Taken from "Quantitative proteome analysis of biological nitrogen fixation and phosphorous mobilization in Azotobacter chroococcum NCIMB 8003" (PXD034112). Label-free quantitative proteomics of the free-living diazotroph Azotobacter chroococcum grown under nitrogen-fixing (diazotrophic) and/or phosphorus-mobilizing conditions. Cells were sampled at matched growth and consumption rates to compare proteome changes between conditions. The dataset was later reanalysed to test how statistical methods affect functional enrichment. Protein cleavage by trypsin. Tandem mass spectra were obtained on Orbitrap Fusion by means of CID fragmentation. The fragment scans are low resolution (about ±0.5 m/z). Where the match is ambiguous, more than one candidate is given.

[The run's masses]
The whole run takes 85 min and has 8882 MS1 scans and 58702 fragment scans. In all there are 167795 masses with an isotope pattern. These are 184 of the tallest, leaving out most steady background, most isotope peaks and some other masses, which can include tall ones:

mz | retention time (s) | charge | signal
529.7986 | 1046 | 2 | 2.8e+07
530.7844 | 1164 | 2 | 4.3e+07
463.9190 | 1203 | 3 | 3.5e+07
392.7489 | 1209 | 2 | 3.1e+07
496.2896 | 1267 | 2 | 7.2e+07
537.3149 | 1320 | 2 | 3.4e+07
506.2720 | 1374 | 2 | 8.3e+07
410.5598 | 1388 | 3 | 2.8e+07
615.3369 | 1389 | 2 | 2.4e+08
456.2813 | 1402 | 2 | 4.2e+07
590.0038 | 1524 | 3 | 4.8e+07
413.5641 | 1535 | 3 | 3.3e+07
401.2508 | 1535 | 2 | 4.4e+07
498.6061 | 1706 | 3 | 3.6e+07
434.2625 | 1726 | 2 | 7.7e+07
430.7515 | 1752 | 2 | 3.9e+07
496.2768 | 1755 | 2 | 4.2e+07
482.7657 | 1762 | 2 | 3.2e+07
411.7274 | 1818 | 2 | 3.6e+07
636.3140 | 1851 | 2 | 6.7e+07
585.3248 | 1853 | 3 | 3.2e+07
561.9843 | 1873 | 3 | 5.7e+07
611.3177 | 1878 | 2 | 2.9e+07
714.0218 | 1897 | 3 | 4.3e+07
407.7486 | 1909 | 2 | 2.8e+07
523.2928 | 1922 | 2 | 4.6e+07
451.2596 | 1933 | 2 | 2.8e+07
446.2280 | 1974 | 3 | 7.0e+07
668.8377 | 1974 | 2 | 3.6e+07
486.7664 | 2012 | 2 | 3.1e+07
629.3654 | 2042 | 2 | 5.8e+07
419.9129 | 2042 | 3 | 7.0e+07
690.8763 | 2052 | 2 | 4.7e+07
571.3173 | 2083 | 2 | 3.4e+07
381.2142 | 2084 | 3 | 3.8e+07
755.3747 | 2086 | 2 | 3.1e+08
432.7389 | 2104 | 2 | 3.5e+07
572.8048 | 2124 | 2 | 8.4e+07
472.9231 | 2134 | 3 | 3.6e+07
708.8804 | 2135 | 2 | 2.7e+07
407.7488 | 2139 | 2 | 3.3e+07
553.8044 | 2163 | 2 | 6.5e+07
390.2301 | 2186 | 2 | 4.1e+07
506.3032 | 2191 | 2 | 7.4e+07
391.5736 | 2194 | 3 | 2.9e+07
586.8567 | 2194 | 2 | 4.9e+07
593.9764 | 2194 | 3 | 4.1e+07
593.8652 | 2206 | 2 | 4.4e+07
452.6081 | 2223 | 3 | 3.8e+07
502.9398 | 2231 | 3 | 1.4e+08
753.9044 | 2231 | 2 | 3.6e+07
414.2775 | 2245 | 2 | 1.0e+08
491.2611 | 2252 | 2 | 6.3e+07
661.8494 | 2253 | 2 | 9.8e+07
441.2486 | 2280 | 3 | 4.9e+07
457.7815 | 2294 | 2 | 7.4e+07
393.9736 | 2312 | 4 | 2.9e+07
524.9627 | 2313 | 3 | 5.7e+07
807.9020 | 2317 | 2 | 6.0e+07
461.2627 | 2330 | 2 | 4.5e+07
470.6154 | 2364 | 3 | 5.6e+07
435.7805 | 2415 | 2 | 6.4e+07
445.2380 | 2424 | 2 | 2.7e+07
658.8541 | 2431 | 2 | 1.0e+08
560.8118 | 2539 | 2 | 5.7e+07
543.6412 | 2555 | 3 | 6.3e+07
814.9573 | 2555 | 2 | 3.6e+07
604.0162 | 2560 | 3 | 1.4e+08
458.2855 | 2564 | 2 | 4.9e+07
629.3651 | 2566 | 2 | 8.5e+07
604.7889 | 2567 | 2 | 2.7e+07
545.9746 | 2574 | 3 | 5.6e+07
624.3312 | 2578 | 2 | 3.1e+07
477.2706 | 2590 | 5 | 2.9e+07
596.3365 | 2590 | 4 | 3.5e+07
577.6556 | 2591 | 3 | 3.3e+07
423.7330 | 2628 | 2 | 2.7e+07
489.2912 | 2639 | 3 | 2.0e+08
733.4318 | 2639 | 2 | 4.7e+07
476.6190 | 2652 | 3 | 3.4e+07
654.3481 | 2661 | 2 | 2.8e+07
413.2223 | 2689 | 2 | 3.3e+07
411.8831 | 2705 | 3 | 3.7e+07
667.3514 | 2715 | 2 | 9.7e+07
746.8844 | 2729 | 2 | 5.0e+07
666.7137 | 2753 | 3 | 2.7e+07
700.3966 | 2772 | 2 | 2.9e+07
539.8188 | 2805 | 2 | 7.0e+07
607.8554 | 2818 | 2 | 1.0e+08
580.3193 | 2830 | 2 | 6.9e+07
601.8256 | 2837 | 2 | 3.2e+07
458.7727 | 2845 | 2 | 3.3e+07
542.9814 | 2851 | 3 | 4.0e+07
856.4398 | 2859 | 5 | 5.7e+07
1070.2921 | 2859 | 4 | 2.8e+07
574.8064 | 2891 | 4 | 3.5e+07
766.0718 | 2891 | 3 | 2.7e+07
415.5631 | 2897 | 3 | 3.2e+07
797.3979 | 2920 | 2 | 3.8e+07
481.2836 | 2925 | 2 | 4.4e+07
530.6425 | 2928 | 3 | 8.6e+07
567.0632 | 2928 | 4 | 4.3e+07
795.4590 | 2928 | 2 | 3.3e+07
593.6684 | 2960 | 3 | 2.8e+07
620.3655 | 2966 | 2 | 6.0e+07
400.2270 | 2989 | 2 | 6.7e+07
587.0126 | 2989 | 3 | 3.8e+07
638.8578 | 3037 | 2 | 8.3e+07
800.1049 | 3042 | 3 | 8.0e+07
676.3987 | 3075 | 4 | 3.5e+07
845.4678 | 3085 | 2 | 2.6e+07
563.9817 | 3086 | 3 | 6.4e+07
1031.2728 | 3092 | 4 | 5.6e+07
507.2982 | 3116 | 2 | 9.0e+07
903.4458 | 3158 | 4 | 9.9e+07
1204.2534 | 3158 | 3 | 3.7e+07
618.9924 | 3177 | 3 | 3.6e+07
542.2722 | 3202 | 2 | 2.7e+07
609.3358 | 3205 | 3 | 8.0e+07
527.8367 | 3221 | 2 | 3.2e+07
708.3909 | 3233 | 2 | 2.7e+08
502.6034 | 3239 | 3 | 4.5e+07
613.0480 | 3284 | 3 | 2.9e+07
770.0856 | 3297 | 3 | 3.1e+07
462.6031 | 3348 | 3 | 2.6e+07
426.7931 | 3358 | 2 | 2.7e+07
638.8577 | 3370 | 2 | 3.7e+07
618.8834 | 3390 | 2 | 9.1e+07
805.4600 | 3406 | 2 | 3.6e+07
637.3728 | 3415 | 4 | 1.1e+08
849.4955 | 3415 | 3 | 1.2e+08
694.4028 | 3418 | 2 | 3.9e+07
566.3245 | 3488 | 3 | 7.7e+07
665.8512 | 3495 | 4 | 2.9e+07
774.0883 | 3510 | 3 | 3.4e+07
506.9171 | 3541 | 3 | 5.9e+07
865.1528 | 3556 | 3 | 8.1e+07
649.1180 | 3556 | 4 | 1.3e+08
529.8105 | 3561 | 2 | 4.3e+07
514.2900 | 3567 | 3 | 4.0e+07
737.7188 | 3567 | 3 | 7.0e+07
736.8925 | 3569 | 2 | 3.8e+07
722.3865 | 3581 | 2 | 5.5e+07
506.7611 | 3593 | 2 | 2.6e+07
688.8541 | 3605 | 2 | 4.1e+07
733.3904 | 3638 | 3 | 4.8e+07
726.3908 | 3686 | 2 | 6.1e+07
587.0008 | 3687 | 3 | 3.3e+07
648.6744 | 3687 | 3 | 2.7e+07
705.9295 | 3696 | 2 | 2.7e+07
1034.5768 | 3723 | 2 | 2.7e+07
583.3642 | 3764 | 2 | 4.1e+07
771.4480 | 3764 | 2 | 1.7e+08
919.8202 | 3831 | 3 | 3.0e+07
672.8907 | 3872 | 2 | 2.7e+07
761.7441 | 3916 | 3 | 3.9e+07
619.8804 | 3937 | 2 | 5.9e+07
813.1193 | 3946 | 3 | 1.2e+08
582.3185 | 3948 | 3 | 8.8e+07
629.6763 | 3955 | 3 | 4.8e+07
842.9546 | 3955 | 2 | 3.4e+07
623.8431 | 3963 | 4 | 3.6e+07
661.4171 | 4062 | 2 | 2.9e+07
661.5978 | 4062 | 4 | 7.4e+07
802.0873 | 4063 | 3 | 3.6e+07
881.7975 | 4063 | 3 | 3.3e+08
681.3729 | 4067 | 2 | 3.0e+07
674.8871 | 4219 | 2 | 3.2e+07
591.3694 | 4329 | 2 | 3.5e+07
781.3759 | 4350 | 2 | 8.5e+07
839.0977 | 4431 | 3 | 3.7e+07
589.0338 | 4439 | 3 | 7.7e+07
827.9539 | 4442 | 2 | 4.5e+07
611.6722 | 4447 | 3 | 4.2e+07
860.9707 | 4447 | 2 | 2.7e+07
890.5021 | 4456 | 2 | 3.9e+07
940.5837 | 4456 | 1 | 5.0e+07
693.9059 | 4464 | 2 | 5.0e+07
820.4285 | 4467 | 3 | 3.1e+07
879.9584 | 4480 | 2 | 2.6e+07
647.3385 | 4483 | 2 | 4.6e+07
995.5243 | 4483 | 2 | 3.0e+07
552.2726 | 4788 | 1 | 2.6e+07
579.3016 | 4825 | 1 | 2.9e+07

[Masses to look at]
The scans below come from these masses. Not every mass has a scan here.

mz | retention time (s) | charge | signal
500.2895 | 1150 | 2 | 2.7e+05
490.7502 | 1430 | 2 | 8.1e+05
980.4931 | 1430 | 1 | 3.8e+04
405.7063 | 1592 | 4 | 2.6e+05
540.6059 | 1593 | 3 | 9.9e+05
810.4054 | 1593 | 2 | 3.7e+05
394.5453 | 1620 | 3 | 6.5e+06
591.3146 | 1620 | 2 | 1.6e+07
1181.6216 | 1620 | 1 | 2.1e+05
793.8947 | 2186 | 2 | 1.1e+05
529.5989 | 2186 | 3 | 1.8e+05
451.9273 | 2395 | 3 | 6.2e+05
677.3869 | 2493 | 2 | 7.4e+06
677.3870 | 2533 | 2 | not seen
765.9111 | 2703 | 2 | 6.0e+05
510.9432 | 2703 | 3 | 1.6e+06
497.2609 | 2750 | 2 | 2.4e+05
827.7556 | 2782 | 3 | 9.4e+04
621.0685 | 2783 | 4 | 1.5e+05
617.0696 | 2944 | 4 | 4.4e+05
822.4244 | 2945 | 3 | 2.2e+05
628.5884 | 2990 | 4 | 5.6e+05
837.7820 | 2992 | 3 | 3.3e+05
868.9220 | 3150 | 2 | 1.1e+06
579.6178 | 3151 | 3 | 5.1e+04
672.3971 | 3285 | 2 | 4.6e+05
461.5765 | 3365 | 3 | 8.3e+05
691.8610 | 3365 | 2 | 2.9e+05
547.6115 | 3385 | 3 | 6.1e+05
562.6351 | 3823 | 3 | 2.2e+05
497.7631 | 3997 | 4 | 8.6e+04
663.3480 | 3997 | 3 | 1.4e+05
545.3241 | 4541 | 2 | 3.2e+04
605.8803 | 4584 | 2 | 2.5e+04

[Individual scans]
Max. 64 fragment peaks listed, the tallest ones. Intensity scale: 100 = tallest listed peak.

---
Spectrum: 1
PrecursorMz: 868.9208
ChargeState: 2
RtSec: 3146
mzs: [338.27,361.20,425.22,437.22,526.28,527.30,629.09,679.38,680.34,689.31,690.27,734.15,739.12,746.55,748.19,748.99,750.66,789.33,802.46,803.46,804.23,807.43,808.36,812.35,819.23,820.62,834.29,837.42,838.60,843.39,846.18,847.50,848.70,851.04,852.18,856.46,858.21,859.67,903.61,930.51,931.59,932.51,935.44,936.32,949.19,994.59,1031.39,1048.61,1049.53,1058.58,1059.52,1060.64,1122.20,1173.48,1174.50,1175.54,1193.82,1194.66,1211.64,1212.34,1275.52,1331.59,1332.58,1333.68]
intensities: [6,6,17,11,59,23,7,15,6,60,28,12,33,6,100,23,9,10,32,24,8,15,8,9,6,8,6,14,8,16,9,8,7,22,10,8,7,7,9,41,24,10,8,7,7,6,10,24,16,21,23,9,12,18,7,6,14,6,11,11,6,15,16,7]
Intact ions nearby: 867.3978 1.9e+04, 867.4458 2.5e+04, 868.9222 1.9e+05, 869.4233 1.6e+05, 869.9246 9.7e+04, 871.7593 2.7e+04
Proposed sequence: IEYGTDQGALYTSYR (near certain, 99%)
Labelled peaks: 748.19 is y13^2, 689.31 is y5, 526.28 is y4, 930.51 is y8, 739.12 is y13-18^2, 802.46 is y6, 690.27 is y5 13C, 1048.61 is b10, 931.59 is y8 13C, 527.30 is y4 13C, 1058.58 is y9, 1173.48 is y10, 425.22 is y3, 1332.58 is y12 13C, 1049.53 is b10 13C, 679.38 is b6, 1331.59 is y12, 807.43 is b7, 437.22 is y7^2, 1211.64 is b11, 789.33 is b7-18, 812.35 is y14^2, 935.44 is b9, 847.50 is b8-17, 856.46 is y7-17, 808.36 is b7 13C, 1174.50 is y10 13C, 338.27 is y2, 680.34 is b6 13C

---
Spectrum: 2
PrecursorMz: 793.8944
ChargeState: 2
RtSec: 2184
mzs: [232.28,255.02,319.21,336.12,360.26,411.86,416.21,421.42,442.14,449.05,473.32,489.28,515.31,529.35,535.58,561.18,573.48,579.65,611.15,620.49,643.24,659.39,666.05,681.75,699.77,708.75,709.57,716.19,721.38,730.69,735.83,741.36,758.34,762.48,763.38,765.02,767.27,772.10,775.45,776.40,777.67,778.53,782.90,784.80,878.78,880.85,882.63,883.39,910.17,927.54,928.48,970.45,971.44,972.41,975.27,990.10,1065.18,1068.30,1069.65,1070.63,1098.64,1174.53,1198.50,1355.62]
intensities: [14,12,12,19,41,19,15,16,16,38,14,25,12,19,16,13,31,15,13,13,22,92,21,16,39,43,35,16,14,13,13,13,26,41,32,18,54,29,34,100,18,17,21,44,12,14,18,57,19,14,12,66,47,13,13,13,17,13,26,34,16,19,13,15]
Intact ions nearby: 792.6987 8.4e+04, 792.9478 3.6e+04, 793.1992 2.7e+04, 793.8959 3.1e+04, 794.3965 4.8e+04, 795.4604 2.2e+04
Proposed sequence: AVSMEVSSHGLEQGR (near certain, 99%)
Labelled peaks: 659.39 is y6, 970.45 is y9, 883.39 is y8, 971.44 is y9 13C, 784.80 is prec-18^2, 708.75 is y13^2, 360.26 is y3, 1069.65 is y10, 758.34 is y14^2, 489.28 is y4, 535.58 is y10^2, 1098.64 is b11, 1355.62 is b13, 232.28 is y2, 1198.50 is y11

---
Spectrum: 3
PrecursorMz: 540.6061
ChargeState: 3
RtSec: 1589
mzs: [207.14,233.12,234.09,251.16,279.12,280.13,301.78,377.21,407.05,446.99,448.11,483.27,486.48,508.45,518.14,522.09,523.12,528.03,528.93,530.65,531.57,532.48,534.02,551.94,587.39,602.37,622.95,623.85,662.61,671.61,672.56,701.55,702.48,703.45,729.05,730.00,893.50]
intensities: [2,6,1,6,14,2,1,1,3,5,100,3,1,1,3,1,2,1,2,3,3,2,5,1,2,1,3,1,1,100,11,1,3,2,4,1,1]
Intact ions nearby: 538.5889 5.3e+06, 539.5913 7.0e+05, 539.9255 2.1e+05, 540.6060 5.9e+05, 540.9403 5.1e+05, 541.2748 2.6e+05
Proposed sequence: YDPAAHPEHPLSASK (near certain, 99%)
Labelled peaks: 448.11 is y13^3, 671.61 is y13^2, 279.12 is b2, 251.16 is a2, 446.99 is b4, 483.27 is y9^2, 622.95 is y12^2, 518.14 is b5, 587.39 is y11^2

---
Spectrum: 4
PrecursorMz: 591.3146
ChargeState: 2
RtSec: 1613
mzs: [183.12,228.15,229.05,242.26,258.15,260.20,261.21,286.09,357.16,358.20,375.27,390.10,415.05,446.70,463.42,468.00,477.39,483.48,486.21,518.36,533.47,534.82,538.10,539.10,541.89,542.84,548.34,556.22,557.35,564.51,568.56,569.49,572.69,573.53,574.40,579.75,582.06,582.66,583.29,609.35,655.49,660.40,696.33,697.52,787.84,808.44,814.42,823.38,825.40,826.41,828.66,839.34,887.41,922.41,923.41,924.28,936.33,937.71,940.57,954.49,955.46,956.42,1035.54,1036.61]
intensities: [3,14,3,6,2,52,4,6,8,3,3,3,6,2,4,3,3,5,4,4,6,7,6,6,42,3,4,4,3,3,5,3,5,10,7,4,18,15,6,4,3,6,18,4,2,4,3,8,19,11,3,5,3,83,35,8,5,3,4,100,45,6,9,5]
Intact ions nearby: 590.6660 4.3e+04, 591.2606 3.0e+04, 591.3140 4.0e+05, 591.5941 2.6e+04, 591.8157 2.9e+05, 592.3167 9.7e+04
Proposed sequence: VKEESYADIK (near certain, 99%)
Labelled peaks: 954.49 is y8, 922.41 is b8, 260.20 is y2, 955.46 is y8 13C, 541.89 is y9^2, 923.41 is b8 13C, 825.40 is y7, 582.06 is prec-18^2, 696.33 is y6, 228.15 is b2, 826.41 is y7 13C, 1035.54 is b9, 357.16 is b3, 242.26 is y2-18, 1036.61 is b9 13C, 808.44 is y7-17, 609.35 is y5, 486.21 is b4, 697.52 is y6 13C, 556.22 is b5-17, 375.27 is y3

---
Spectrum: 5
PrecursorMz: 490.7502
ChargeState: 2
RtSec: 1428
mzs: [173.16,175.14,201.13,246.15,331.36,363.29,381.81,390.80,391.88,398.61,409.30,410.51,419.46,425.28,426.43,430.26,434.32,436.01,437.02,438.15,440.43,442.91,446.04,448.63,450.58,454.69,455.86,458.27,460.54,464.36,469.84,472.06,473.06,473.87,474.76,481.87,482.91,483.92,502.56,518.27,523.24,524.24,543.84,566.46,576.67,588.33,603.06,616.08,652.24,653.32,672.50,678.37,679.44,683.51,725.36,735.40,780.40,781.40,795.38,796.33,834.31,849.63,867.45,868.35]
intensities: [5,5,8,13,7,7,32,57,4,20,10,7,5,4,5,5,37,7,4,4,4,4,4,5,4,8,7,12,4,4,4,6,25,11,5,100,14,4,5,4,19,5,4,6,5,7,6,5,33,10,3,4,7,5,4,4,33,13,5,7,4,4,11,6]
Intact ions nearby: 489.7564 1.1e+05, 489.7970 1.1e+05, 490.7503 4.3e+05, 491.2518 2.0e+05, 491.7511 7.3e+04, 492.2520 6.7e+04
Proposed sequence: LSQENYAR (near certain, 98%)
Labelled peaks: 481.87 is prec-18^2, 390.80 is y6^2, 434.32 is y7^2, 780.40 is y6, 652.24 is y5, 381.81 is y6-18^2, 523.24 is y4, 781.40 is y6 13C, 246.15 is y2, 458.27 is b4, 867.45 is y7, 653.32 is y5 13C, 409.30 is y3, 201.13 is b2, 868.35 is y7 13C, 430.26 is a4, 524.24 is y4 13C, 175.14 is y1, 173.16 is a2, 735.40 is b6

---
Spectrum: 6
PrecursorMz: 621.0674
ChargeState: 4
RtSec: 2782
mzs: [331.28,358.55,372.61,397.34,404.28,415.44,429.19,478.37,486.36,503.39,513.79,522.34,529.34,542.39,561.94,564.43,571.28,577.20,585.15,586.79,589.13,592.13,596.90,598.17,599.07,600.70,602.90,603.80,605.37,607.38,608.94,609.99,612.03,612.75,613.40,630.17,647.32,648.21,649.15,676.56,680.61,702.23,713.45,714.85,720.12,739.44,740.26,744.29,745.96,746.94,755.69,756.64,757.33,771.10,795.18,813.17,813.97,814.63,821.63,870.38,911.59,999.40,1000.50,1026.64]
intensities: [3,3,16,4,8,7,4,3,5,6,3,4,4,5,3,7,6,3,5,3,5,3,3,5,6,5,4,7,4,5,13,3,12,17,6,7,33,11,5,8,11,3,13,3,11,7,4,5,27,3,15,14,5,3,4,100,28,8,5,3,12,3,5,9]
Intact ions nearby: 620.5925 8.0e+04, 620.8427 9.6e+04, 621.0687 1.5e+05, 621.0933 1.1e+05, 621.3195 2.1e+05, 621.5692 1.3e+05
Proposed sequence: VM[Oxidation]NGDNPLDASGVHPEAYPVVKR (near certain, 99%)
Labelled peaks: 813.17 is y15^2, 647.32 is b6, 745.96 is y21^3, 612.75 is y17^3, 755.69 is y14^2, 720.12 is y13^2, 676.56 is y12^2, 814.63 is y7-18, 744.29 is b7

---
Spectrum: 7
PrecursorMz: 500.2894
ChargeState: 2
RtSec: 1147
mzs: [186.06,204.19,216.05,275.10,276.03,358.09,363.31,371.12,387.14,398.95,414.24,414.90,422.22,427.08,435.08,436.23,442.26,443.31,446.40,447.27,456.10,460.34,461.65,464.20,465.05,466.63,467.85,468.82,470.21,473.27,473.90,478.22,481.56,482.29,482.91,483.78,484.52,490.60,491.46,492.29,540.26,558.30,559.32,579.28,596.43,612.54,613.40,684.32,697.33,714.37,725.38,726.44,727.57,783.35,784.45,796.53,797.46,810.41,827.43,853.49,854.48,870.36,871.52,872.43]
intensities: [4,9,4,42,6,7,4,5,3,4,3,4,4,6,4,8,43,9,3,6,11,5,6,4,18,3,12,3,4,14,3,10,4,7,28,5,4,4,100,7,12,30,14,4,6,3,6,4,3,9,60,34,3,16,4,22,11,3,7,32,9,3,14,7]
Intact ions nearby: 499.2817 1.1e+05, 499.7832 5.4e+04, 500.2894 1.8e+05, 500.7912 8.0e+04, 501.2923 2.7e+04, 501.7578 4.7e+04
Proposed sequence: ATLRPGEAGK (near certain, 99%)
Labelled peaks: 491.46 is prec-18^2, 725.38 is b7, 442.26 is b4, 275.10 is y3, 726.44 is b7 13C, 853.49 is b9, 558.30 is y6, 796.53 is b8, 465.05 is y9^2, 559.32 is y6 13C, 540.26 is y6-18, 797.46 is b8 13C, 714.37 is y7, 854.48 is b9 13C, 443.31 is b4 13C, 204.19 is y2, 827.43 is y8, 596.43 is b6, 579.28 is b6-17, 387.14 is y4-17, 810.41 is y8-17

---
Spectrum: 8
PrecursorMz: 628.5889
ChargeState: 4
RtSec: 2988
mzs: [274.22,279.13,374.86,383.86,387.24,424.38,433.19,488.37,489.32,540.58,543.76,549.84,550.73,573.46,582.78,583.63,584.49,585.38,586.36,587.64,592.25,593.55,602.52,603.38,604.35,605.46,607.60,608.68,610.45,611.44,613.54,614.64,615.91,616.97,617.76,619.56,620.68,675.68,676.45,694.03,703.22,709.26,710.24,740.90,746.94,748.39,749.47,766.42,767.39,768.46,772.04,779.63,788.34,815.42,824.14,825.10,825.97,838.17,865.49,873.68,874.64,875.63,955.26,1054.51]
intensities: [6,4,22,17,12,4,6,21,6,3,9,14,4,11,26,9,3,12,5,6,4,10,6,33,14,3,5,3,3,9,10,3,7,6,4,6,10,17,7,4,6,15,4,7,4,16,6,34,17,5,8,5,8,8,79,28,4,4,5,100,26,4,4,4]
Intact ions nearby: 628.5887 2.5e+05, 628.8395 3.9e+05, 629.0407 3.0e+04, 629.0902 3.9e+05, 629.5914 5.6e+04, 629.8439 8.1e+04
Proposed sequence: VVGDVIGKYHPHGDTAVYDTIVR (near certain, 99%)
Labelled peaks: 873.68 is b17^2, 824.14 is b16^2, 766.42 is y6, 603.38 is y5, 488.37 is y4, 675.68 is b19^3 or y18-18^3, 383.86 is y6^2, 767.39 is y6 13C, 748.39 is y6-18, 709.26 is b20^3, 604.35 is y5 13C, 549.84 is b16^3, 387.24 is y3, 585.38 is y5-18, 489.32 is y4 13C, 274.22 is y2, 865.49 is y7

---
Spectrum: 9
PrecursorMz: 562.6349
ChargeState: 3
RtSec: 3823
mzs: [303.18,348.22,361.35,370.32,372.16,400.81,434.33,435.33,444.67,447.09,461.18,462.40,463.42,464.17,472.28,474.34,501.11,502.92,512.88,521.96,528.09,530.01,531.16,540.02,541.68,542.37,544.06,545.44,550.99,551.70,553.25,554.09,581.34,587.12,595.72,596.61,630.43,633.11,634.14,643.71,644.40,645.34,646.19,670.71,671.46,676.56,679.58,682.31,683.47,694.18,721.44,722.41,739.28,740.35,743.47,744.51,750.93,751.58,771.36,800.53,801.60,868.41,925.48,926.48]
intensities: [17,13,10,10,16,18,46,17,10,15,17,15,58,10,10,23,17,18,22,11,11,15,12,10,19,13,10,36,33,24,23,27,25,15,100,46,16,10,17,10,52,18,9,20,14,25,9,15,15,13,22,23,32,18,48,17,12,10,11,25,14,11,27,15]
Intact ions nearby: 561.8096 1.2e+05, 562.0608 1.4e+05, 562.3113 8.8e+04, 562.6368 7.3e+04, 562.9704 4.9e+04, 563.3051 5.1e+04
Proposed sequence: KDSVTLVGFGTFMQR (near certain, 99%)
Labelled peaks: 463.42 is y8-18^2, 644.40 is b6, 743.47 is b7, 434.33 is y3, 739.28 is y6, 581.34 is y4, 800.53 is b8, 474.34 is b9^2, 553.25 is b11^2, 721.44 is y6-18, 740.35 is y6 13C, 400.81 is b8^2, 502.92 is b10^2, 645.34 is b6 13C, 435.33 is y3 13C, 303.18 is y2, 744.51 is b7 13C, 372.16 is b7^2, 682.31 is y5, 801.60 is b8 13C, 521.96 is y9^2, 472.28 is y8^2

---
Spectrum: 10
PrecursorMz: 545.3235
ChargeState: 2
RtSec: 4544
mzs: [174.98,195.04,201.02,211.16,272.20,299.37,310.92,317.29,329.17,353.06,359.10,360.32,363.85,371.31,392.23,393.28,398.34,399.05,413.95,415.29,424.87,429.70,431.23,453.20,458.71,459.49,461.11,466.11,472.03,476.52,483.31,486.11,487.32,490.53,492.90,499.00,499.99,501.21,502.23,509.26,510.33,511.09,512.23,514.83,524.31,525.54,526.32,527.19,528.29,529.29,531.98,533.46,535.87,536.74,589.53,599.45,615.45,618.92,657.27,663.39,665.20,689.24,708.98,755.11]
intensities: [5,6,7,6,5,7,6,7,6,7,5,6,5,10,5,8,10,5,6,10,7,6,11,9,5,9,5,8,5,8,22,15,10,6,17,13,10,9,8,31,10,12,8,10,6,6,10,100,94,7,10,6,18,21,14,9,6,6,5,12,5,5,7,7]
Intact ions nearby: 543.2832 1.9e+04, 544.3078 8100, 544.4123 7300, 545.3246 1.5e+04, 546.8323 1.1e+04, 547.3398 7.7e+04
Proposed sequence: no confident match

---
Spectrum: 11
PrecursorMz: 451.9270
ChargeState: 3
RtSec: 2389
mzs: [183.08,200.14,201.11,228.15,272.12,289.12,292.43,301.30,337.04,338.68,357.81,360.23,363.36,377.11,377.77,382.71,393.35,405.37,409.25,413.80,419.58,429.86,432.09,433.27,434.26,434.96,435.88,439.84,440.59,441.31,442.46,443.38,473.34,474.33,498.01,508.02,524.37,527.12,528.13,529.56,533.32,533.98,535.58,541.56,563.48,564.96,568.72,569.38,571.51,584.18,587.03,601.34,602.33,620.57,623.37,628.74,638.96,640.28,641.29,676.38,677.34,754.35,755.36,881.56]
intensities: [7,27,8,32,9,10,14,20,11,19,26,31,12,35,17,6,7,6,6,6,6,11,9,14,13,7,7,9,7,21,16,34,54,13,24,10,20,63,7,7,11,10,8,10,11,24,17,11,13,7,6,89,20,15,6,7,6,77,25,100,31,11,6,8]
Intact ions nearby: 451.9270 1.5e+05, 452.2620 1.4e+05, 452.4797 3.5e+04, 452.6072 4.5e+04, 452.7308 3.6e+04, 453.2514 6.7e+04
Proposed sequence: NPQTGAALQIAAAK (likely, 75%) or NPQTGAAIQIAAAK (long shot, 25%)
Mass alone cannot separate the I and L versions.
Labelled peaks, taking the likeliest candidate: 601.34 is y6, 640.28 is b7, 473.34 is y5, 377.11 is b8^2, 360.23 is y4, 200.14 is y2-18, 357.81 is y7^2, 641.29 is b7 13C, 498.01 is b10^2, 441.31 is b9^2 or b4, 301.30 is y6^2, 524.37 is b11-18^2, 602.33 is y6 13C, 568.72 is b12^2, 620.57 is y13^2, 474.33 is y5 13C, 533.32 is b11^2, 289.12 is y3, 508.02 is y11^2, 272.12 is y3-17, 881.56 is b9, 393.35 is y8^2

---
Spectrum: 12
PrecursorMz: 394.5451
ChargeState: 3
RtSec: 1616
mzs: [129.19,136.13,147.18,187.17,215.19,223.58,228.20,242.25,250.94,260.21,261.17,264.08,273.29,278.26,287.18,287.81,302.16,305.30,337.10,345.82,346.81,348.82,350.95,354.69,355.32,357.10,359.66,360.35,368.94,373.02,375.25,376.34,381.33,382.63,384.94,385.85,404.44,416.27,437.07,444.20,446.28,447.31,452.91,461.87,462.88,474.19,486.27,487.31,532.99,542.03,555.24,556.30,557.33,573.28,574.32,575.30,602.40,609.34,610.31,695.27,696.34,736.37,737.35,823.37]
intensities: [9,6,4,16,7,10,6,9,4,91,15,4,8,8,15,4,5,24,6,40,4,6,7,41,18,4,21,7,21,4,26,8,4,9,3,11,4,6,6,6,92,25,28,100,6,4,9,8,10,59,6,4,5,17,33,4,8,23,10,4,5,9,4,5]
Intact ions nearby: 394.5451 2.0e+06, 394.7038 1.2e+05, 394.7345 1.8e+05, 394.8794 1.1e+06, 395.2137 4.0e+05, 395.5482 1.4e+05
Same neutral mass as scan 4, in a different charge state and at about the same time. Shared peaks include scan 4's b2, b4, y2, y3, y5, y6 and y9^2.
Proposed sequence: VKEESYADIK (near certain, 99%)
Labelled peaks: 461.87 is b8^2, 446.28 is y4, 260.21 is y2, 542.03 is y9^2, 452.91 is b8-18^2, 375.25 is y3, 447.31 is y4 13C, 305.30 is y5^2, 609.34 is y5, 368.94 is b6^2, 359.66 is b6-18^2, 573.28 is b5, 287.18 is b5^2, 223.58 is y4^2, 610.31 is y5 13C, 532.99 is y9-18^2, 486.27 is b4, 129.19 is y1-18, 736.37 is b6, 242.25 is y2-18, 376.34 is y3 13C, 278.26 is b5-18^2, 228.20 is b2, 348.82 is y6^2, 136.13 is imm. Y, 696.34 is y6, 147.18 is y1, 737.35 is b6 13C

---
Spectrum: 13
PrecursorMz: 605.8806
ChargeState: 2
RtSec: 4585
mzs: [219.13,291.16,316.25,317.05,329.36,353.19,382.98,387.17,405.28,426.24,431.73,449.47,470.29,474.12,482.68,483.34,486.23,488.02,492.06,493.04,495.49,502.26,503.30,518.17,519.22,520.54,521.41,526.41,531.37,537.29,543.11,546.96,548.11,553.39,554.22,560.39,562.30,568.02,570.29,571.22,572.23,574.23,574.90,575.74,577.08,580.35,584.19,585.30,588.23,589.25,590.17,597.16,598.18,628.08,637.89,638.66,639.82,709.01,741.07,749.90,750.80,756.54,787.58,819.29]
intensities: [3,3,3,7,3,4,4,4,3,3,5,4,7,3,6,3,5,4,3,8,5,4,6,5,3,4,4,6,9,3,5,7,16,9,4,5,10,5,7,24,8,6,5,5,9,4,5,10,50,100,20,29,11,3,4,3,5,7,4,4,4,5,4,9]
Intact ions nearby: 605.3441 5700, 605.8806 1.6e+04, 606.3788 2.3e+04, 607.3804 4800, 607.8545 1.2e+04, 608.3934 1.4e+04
Proposed sequence: no confident match

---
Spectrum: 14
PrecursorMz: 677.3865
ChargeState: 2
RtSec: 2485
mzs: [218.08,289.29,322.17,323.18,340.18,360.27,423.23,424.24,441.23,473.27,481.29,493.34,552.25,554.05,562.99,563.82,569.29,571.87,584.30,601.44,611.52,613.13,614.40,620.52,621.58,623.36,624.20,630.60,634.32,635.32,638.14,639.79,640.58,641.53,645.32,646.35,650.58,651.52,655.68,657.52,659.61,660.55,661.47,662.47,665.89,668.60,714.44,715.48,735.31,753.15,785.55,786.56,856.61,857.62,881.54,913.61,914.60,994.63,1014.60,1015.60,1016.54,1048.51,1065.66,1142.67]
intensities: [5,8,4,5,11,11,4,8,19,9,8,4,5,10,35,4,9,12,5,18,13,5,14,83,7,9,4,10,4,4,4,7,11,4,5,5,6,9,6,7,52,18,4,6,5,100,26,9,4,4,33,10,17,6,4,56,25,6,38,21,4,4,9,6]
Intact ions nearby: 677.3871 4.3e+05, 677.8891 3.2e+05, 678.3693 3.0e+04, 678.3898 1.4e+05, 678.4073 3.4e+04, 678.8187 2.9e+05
Proposed sequence: NPQTGAALQIAAAK (likely, 75%) or NPQTGAAIQIAAAK (long shot, 25%)
Mass alone cannot separate the I and L versions.
Labelled peaks, taking the likeliest candidate: 668.60 is prec-18^2, 620.52 is y13^2, 913.61 is y10, 1014.60 is y11, 562.99 is y12-18^2, 785.55 is y8, 714.44 is y7, 914.60 is y10 13C, 1015.60 is y11 13C, 441.23 is b4, 601.44 is y6, 856.61 is y9, 611.52 is y13-18^2, 571.87 is y12^2, 360.27 is y4, 340.18 is b3, 786.56 is y8 13C, 569.29 is b6, 623.36 is b7-17, 1065.66 is b11, 473.27 is y5, 715.48 is y7 13C, 289.29 is y3, 481.29 is b5-17, 424.24 is b4-17, 994.63 is b10, 1142.67 is y12, 857.62 is y9 13C, 218.08 is y2, 584.30 is y6-17, 552.25 is b6-17, 323.18 is b3-17, 1048.51 is b11-17, 881.54 is b9, 322.17 is b3-18, 624.20 is b7-17 13C, 423.23 is b4-18

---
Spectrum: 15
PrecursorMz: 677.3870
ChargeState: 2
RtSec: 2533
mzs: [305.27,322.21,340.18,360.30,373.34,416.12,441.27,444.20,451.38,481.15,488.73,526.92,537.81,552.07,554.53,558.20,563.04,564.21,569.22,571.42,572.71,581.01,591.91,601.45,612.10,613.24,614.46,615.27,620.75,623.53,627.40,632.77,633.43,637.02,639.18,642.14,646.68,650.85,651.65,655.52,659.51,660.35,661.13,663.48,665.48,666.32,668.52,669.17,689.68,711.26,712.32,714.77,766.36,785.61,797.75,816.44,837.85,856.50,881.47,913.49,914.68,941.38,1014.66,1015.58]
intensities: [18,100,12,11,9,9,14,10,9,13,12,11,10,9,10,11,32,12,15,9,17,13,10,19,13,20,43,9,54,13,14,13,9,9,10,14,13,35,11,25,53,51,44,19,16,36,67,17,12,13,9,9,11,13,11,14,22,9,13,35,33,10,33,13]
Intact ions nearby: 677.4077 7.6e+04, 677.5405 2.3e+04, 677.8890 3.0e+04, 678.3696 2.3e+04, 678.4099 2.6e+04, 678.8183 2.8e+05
Proposed sequence: NPQTGAALQIAAAK (likely, 75%) or NPQTGAAIQIAAAK (long shot, 25%)
Mass alone cannot separate the I and L versions.
Labelled peaks, taking the likeliest candidate: 322.21 is b3-18, 668.52 is prec-18^2, 620.75 is y13^2, 913.49 is y10, 1014.66 is y11, 601.45 is y6, 569.22 is b6, 441.27 is b4, 785.61 is y8, 1015.58 is y11 13C, 881.47 is b9, 340.18 is b3, 360.30 is y4, 856.50 is y9

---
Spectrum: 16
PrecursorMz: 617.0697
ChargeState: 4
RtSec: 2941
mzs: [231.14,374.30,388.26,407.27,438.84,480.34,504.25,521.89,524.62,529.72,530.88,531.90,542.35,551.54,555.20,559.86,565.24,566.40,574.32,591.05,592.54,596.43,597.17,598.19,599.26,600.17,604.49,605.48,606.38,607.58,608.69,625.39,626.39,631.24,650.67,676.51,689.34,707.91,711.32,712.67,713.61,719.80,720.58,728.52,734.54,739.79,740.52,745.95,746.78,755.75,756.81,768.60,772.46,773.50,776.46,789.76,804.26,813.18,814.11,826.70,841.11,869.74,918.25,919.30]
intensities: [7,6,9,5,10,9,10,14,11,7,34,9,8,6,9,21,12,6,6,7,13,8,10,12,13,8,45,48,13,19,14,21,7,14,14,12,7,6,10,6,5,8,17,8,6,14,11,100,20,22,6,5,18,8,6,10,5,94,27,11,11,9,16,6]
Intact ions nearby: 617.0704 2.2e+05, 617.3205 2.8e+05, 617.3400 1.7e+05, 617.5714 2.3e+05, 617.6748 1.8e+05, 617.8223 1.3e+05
Relative to scan 6, this peptide measures about 15.99 Da lighter. The peaks in common include that scan's y12^2, y13^2, y14^2, y15^2 and y21^3. Moved by the same mass: scan 6's b6 to 631.24.
Proposed sequence: VMNGDNPLDASGVHPEAYPVVKR (near certain, 99%)
Labelled peaks: 745.95 is y21^3, 813.18 is y15^2, 755.75 is y14^2, 918.25 is y17^2, 650.67 is y18^3, 631.24 is b6, 676.51 is y12^2, 504.25 is y14^3, 869.74 is y16^2, 719.80 is y13^2, 231.14 is b2

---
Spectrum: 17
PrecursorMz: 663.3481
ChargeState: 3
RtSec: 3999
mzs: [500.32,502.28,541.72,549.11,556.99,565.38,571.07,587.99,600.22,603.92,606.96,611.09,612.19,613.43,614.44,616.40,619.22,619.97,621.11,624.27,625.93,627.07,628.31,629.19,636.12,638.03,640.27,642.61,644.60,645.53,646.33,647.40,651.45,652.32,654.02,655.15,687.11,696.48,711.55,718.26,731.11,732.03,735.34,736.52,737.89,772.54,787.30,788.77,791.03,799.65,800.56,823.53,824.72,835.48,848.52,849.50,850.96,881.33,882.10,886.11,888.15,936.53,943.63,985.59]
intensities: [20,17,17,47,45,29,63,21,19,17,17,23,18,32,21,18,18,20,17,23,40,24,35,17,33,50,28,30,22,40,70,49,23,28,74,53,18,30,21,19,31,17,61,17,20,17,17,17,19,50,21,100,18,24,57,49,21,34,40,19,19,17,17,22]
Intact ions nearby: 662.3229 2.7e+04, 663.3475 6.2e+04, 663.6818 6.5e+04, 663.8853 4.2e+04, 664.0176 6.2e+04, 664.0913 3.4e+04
Proposed sequence: INYHAFEQHLDALFAAK (near certain, 99%)
Labelled peaks: 571.07 is b9^2, 735.34 is y7, 848.52 is y8, 799.65 is y14^2, 549.11 is y5, 625.93 is y16^3, 881.33 is y15^2, 731.11 is y13^2, 985.59 is y9, 886.11 is b15^2, 502.28 is b8^2, 736.52 is y7 13C

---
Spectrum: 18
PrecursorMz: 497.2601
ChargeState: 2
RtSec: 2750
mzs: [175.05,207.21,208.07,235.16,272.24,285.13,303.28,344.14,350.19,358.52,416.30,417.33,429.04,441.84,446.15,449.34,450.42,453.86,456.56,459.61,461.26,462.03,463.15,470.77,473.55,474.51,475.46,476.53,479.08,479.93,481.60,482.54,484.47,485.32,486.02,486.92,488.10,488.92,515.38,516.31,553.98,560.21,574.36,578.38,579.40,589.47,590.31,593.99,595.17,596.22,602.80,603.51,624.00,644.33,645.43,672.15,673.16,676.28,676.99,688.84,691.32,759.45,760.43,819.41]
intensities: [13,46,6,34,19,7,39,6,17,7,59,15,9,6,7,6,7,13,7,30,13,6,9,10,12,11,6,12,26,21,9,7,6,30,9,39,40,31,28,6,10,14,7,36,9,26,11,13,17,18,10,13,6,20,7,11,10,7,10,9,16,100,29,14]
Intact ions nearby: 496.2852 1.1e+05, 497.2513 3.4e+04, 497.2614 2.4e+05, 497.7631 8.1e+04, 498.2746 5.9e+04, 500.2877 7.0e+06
Proposed sequence: SFDEVLQR (near certain, 99%)
Labelled peaks: 759.45 is y6, 416.30 is y3, 207.21 is a2, 488.10 is prec-18^2, 303.28 is y2, 578.38 is b5, 235.16 is b2, 760.43 is y6 13C, 515.38 is y4, 644.33 is y5, 350.19 is b3, 691.32 is b6, 417.33 is y3 13C, 819.41 is b7, 560.21 is b5-18, 453.86 is y7^2, 461.26 is b4-18, 175.05 is y1, 579.40 is b5 13C, 645.43 is y5 13C, 285.13 is y2-18, 516.31 is y4 13C

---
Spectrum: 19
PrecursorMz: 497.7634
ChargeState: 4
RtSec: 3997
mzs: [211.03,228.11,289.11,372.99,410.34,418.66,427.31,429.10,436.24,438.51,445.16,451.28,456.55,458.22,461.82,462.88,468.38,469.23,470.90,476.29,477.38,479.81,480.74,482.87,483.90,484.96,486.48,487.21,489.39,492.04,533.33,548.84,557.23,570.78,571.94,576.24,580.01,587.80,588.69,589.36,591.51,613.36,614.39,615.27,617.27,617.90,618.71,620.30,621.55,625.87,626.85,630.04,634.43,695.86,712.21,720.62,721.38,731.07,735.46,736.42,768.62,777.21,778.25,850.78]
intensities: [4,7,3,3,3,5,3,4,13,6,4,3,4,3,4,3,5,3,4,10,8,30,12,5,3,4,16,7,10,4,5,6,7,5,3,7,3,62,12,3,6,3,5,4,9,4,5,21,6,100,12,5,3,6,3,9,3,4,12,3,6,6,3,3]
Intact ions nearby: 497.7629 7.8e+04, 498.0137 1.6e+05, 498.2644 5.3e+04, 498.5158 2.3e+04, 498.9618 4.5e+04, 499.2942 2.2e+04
Proposed sequence: INYHAFEQHLDALFAAK (near certain, 99%)
Labelled peaks: 625.87 is y16^3, 587.80 is y15^3, 620.30 is y6, 436.24 is y4, 735.46 is y7, 720.62 is b12^2, 228.11 is b2, 736.42 is y7 13C, 289.11 is y3

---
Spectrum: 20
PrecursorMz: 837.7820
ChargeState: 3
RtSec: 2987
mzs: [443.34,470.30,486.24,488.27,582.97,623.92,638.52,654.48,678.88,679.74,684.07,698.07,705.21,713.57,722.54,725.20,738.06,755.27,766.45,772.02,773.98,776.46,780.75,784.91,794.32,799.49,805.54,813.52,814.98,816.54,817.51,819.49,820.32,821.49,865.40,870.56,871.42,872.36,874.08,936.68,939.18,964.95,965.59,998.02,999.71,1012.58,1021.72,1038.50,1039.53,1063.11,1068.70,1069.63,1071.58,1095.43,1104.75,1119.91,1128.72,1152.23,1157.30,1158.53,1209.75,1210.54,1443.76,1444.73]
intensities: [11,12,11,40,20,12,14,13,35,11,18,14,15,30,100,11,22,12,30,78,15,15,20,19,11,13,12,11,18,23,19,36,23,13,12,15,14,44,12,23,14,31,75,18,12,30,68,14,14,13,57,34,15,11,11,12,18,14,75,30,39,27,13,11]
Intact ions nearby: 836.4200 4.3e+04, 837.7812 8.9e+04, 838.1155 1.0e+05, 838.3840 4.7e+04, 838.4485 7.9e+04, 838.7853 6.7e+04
The same neutral mass as scan 8, in a different charge state and at about the same time. Shared peaks include that scan's y4, y6 and y7.
Proposed sequence: VVGDVIGKYHPHGDTAVYDTIVR (near certain, 99%)
Labelled peaks: 722.54 is y13^2, 772.02 is y21^3, 1157.30 is y21^2, 1021.72 is y18^2, 1068.70 is b10, 872.36 is y15^2, 488.27 is y4, 1209.75 is y11, 1069.63 is b10 13C, 964.95 is y17^2, 1012.58 is b19^2, 766.45 is y6, 936.68 is y8 or y16^2, 738.06 is b14^2, 814.98 is b16-18^2, 1128.72 is y20^2, 1063.11 is b20^2, 1443.76 is y13, 470.30 is b5, 1119.91 is b21^2 or y20-18^2, 865.40 is y7, 1444.73 is y13 13C

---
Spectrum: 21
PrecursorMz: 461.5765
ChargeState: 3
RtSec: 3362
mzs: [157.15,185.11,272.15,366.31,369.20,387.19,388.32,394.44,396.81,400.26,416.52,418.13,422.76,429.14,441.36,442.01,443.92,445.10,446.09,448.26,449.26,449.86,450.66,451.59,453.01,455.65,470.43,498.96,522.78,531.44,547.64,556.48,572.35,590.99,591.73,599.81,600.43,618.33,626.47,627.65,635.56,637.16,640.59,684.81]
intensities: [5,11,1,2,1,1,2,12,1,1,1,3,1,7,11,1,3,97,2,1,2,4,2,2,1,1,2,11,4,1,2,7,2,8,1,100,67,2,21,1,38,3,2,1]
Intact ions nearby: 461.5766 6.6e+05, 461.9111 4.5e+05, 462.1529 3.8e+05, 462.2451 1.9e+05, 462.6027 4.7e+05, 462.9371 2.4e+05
Proposed sequence: LASDGFFAGWRR (near certain, 99%)
Labelled peaks: 599.81 is y10^2, 635.56 is y11^2, 626.47 is y11-18^2 or y11-17^2, 394.44 is y10-17^3 or y10-18^3, 185.11 is b2, 498.96 is y8^2 or y3-18, 590.99 is b6, 443.92 is b5

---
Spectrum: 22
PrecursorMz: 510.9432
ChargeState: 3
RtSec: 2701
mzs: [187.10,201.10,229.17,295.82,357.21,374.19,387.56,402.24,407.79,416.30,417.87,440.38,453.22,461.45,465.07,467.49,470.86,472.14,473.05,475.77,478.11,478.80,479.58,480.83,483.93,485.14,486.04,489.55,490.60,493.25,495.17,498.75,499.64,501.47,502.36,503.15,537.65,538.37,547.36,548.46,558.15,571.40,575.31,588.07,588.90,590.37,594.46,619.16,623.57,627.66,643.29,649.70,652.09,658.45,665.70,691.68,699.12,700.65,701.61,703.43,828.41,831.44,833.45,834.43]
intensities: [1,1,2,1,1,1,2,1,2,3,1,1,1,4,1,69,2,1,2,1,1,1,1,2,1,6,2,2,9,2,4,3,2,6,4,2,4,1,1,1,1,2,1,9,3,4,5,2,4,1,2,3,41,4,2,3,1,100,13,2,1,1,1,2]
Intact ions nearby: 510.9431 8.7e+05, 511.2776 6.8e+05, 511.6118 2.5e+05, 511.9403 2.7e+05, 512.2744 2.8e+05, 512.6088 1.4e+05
Proposed sequence: MPDITQAAIVTGASR (near certain, 99%)
Labelled peaks: 700.65 is y14^2, 652.09 is y13^2, 594.46 is y12^2, 590.37 is y6

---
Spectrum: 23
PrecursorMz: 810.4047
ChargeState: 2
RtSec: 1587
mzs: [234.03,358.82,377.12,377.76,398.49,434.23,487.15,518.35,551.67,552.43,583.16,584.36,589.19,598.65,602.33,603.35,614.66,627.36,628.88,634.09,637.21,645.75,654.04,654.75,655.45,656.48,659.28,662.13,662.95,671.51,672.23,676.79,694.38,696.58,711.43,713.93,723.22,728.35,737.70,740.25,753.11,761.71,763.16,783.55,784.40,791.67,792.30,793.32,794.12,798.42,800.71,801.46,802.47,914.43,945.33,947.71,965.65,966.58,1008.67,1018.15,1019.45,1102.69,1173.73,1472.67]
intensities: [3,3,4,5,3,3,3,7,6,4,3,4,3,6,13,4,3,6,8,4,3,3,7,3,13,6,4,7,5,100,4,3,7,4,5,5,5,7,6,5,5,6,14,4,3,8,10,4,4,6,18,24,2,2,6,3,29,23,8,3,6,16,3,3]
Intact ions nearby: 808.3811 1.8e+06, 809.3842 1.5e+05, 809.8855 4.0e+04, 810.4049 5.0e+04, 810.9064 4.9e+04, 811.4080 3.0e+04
Proposed sequence: YDPAAHPEHPLSASK (near certain, 99%)
Labelled peaks: 671.51 is y13^2, 965.65 is y9, 801.46 is prec-18^2, 1102.69 is y10, 655.45 is b6, 602.33 is y6, 518.35 is b5, 656.48 is b6 13C, 627.36 is a6, 584.36 is y6-18, 603.35 is y6 13C, 1173.73 is y11

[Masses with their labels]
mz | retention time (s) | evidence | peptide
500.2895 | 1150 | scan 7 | ATLRPGEAGK
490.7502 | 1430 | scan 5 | LSQENYAR
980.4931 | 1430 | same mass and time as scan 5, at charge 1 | LSQENYAR
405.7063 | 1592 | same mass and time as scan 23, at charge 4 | YDPAAHPEHPLSASK
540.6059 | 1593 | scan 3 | YDPAAHPEHPLSASK
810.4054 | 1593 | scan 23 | YDPAAHPEHPLSASK
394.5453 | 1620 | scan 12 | VKEESYADIK
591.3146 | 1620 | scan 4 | VKEESYADIK
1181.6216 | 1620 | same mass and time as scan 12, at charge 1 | VKEESYADIK
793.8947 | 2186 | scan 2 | AVSMEVSSHGLEQGR
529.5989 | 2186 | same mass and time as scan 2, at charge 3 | AVSMEVSSHGLEQGR
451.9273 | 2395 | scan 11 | NPQTGAALQIAAAK (I or L uncertain)
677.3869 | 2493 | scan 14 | NPQTGAALQIAAAK (I or L uncertain)
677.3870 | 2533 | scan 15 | NPQTGAALQIAAAK (I or L uncertain)
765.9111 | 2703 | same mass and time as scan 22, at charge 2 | MPDITQAAIVTGASR
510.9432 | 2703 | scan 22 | MPDITQAAIVTGASR
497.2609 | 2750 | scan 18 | SFDEVLQR
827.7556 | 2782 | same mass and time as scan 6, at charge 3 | VM[Oxidation]NGDNPLDASGVHPEAYPVVKR
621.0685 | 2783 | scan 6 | VM[Oxidation]NGDNPLDASGVHPEAYPVVKR
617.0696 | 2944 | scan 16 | VMNGDNPLDASGVHPEAYPVVKR
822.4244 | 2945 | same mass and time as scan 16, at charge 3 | VMNGDNPLDASGVHPEAYPVVKR
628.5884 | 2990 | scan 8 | VVGDVIGKYHPHGDTAVYDTIVR
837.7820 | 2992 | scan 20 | VVGDVIGKYHPHGDTAVYDTIVR
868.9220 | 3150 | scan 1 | IEYGTDQGALYTSYR
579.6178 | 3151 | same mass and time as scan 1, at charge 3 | IEYGTDQGALYTSYR
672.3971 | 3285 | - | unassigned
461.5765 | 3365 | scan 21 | LASDGFFAGWRR
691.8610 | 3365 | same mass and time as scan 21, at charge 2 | LASDGFFAGWRR
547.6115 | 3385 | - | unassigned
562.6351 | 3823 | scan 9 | KDSVTLVGFGTFMQR
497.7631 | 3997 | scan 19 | INYHAFEQHLDALFAAK
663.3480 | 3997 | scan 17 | INYHAFEQHLDALFAAK
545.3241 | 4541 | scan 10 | unassigned
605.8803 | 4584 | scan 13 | unassigned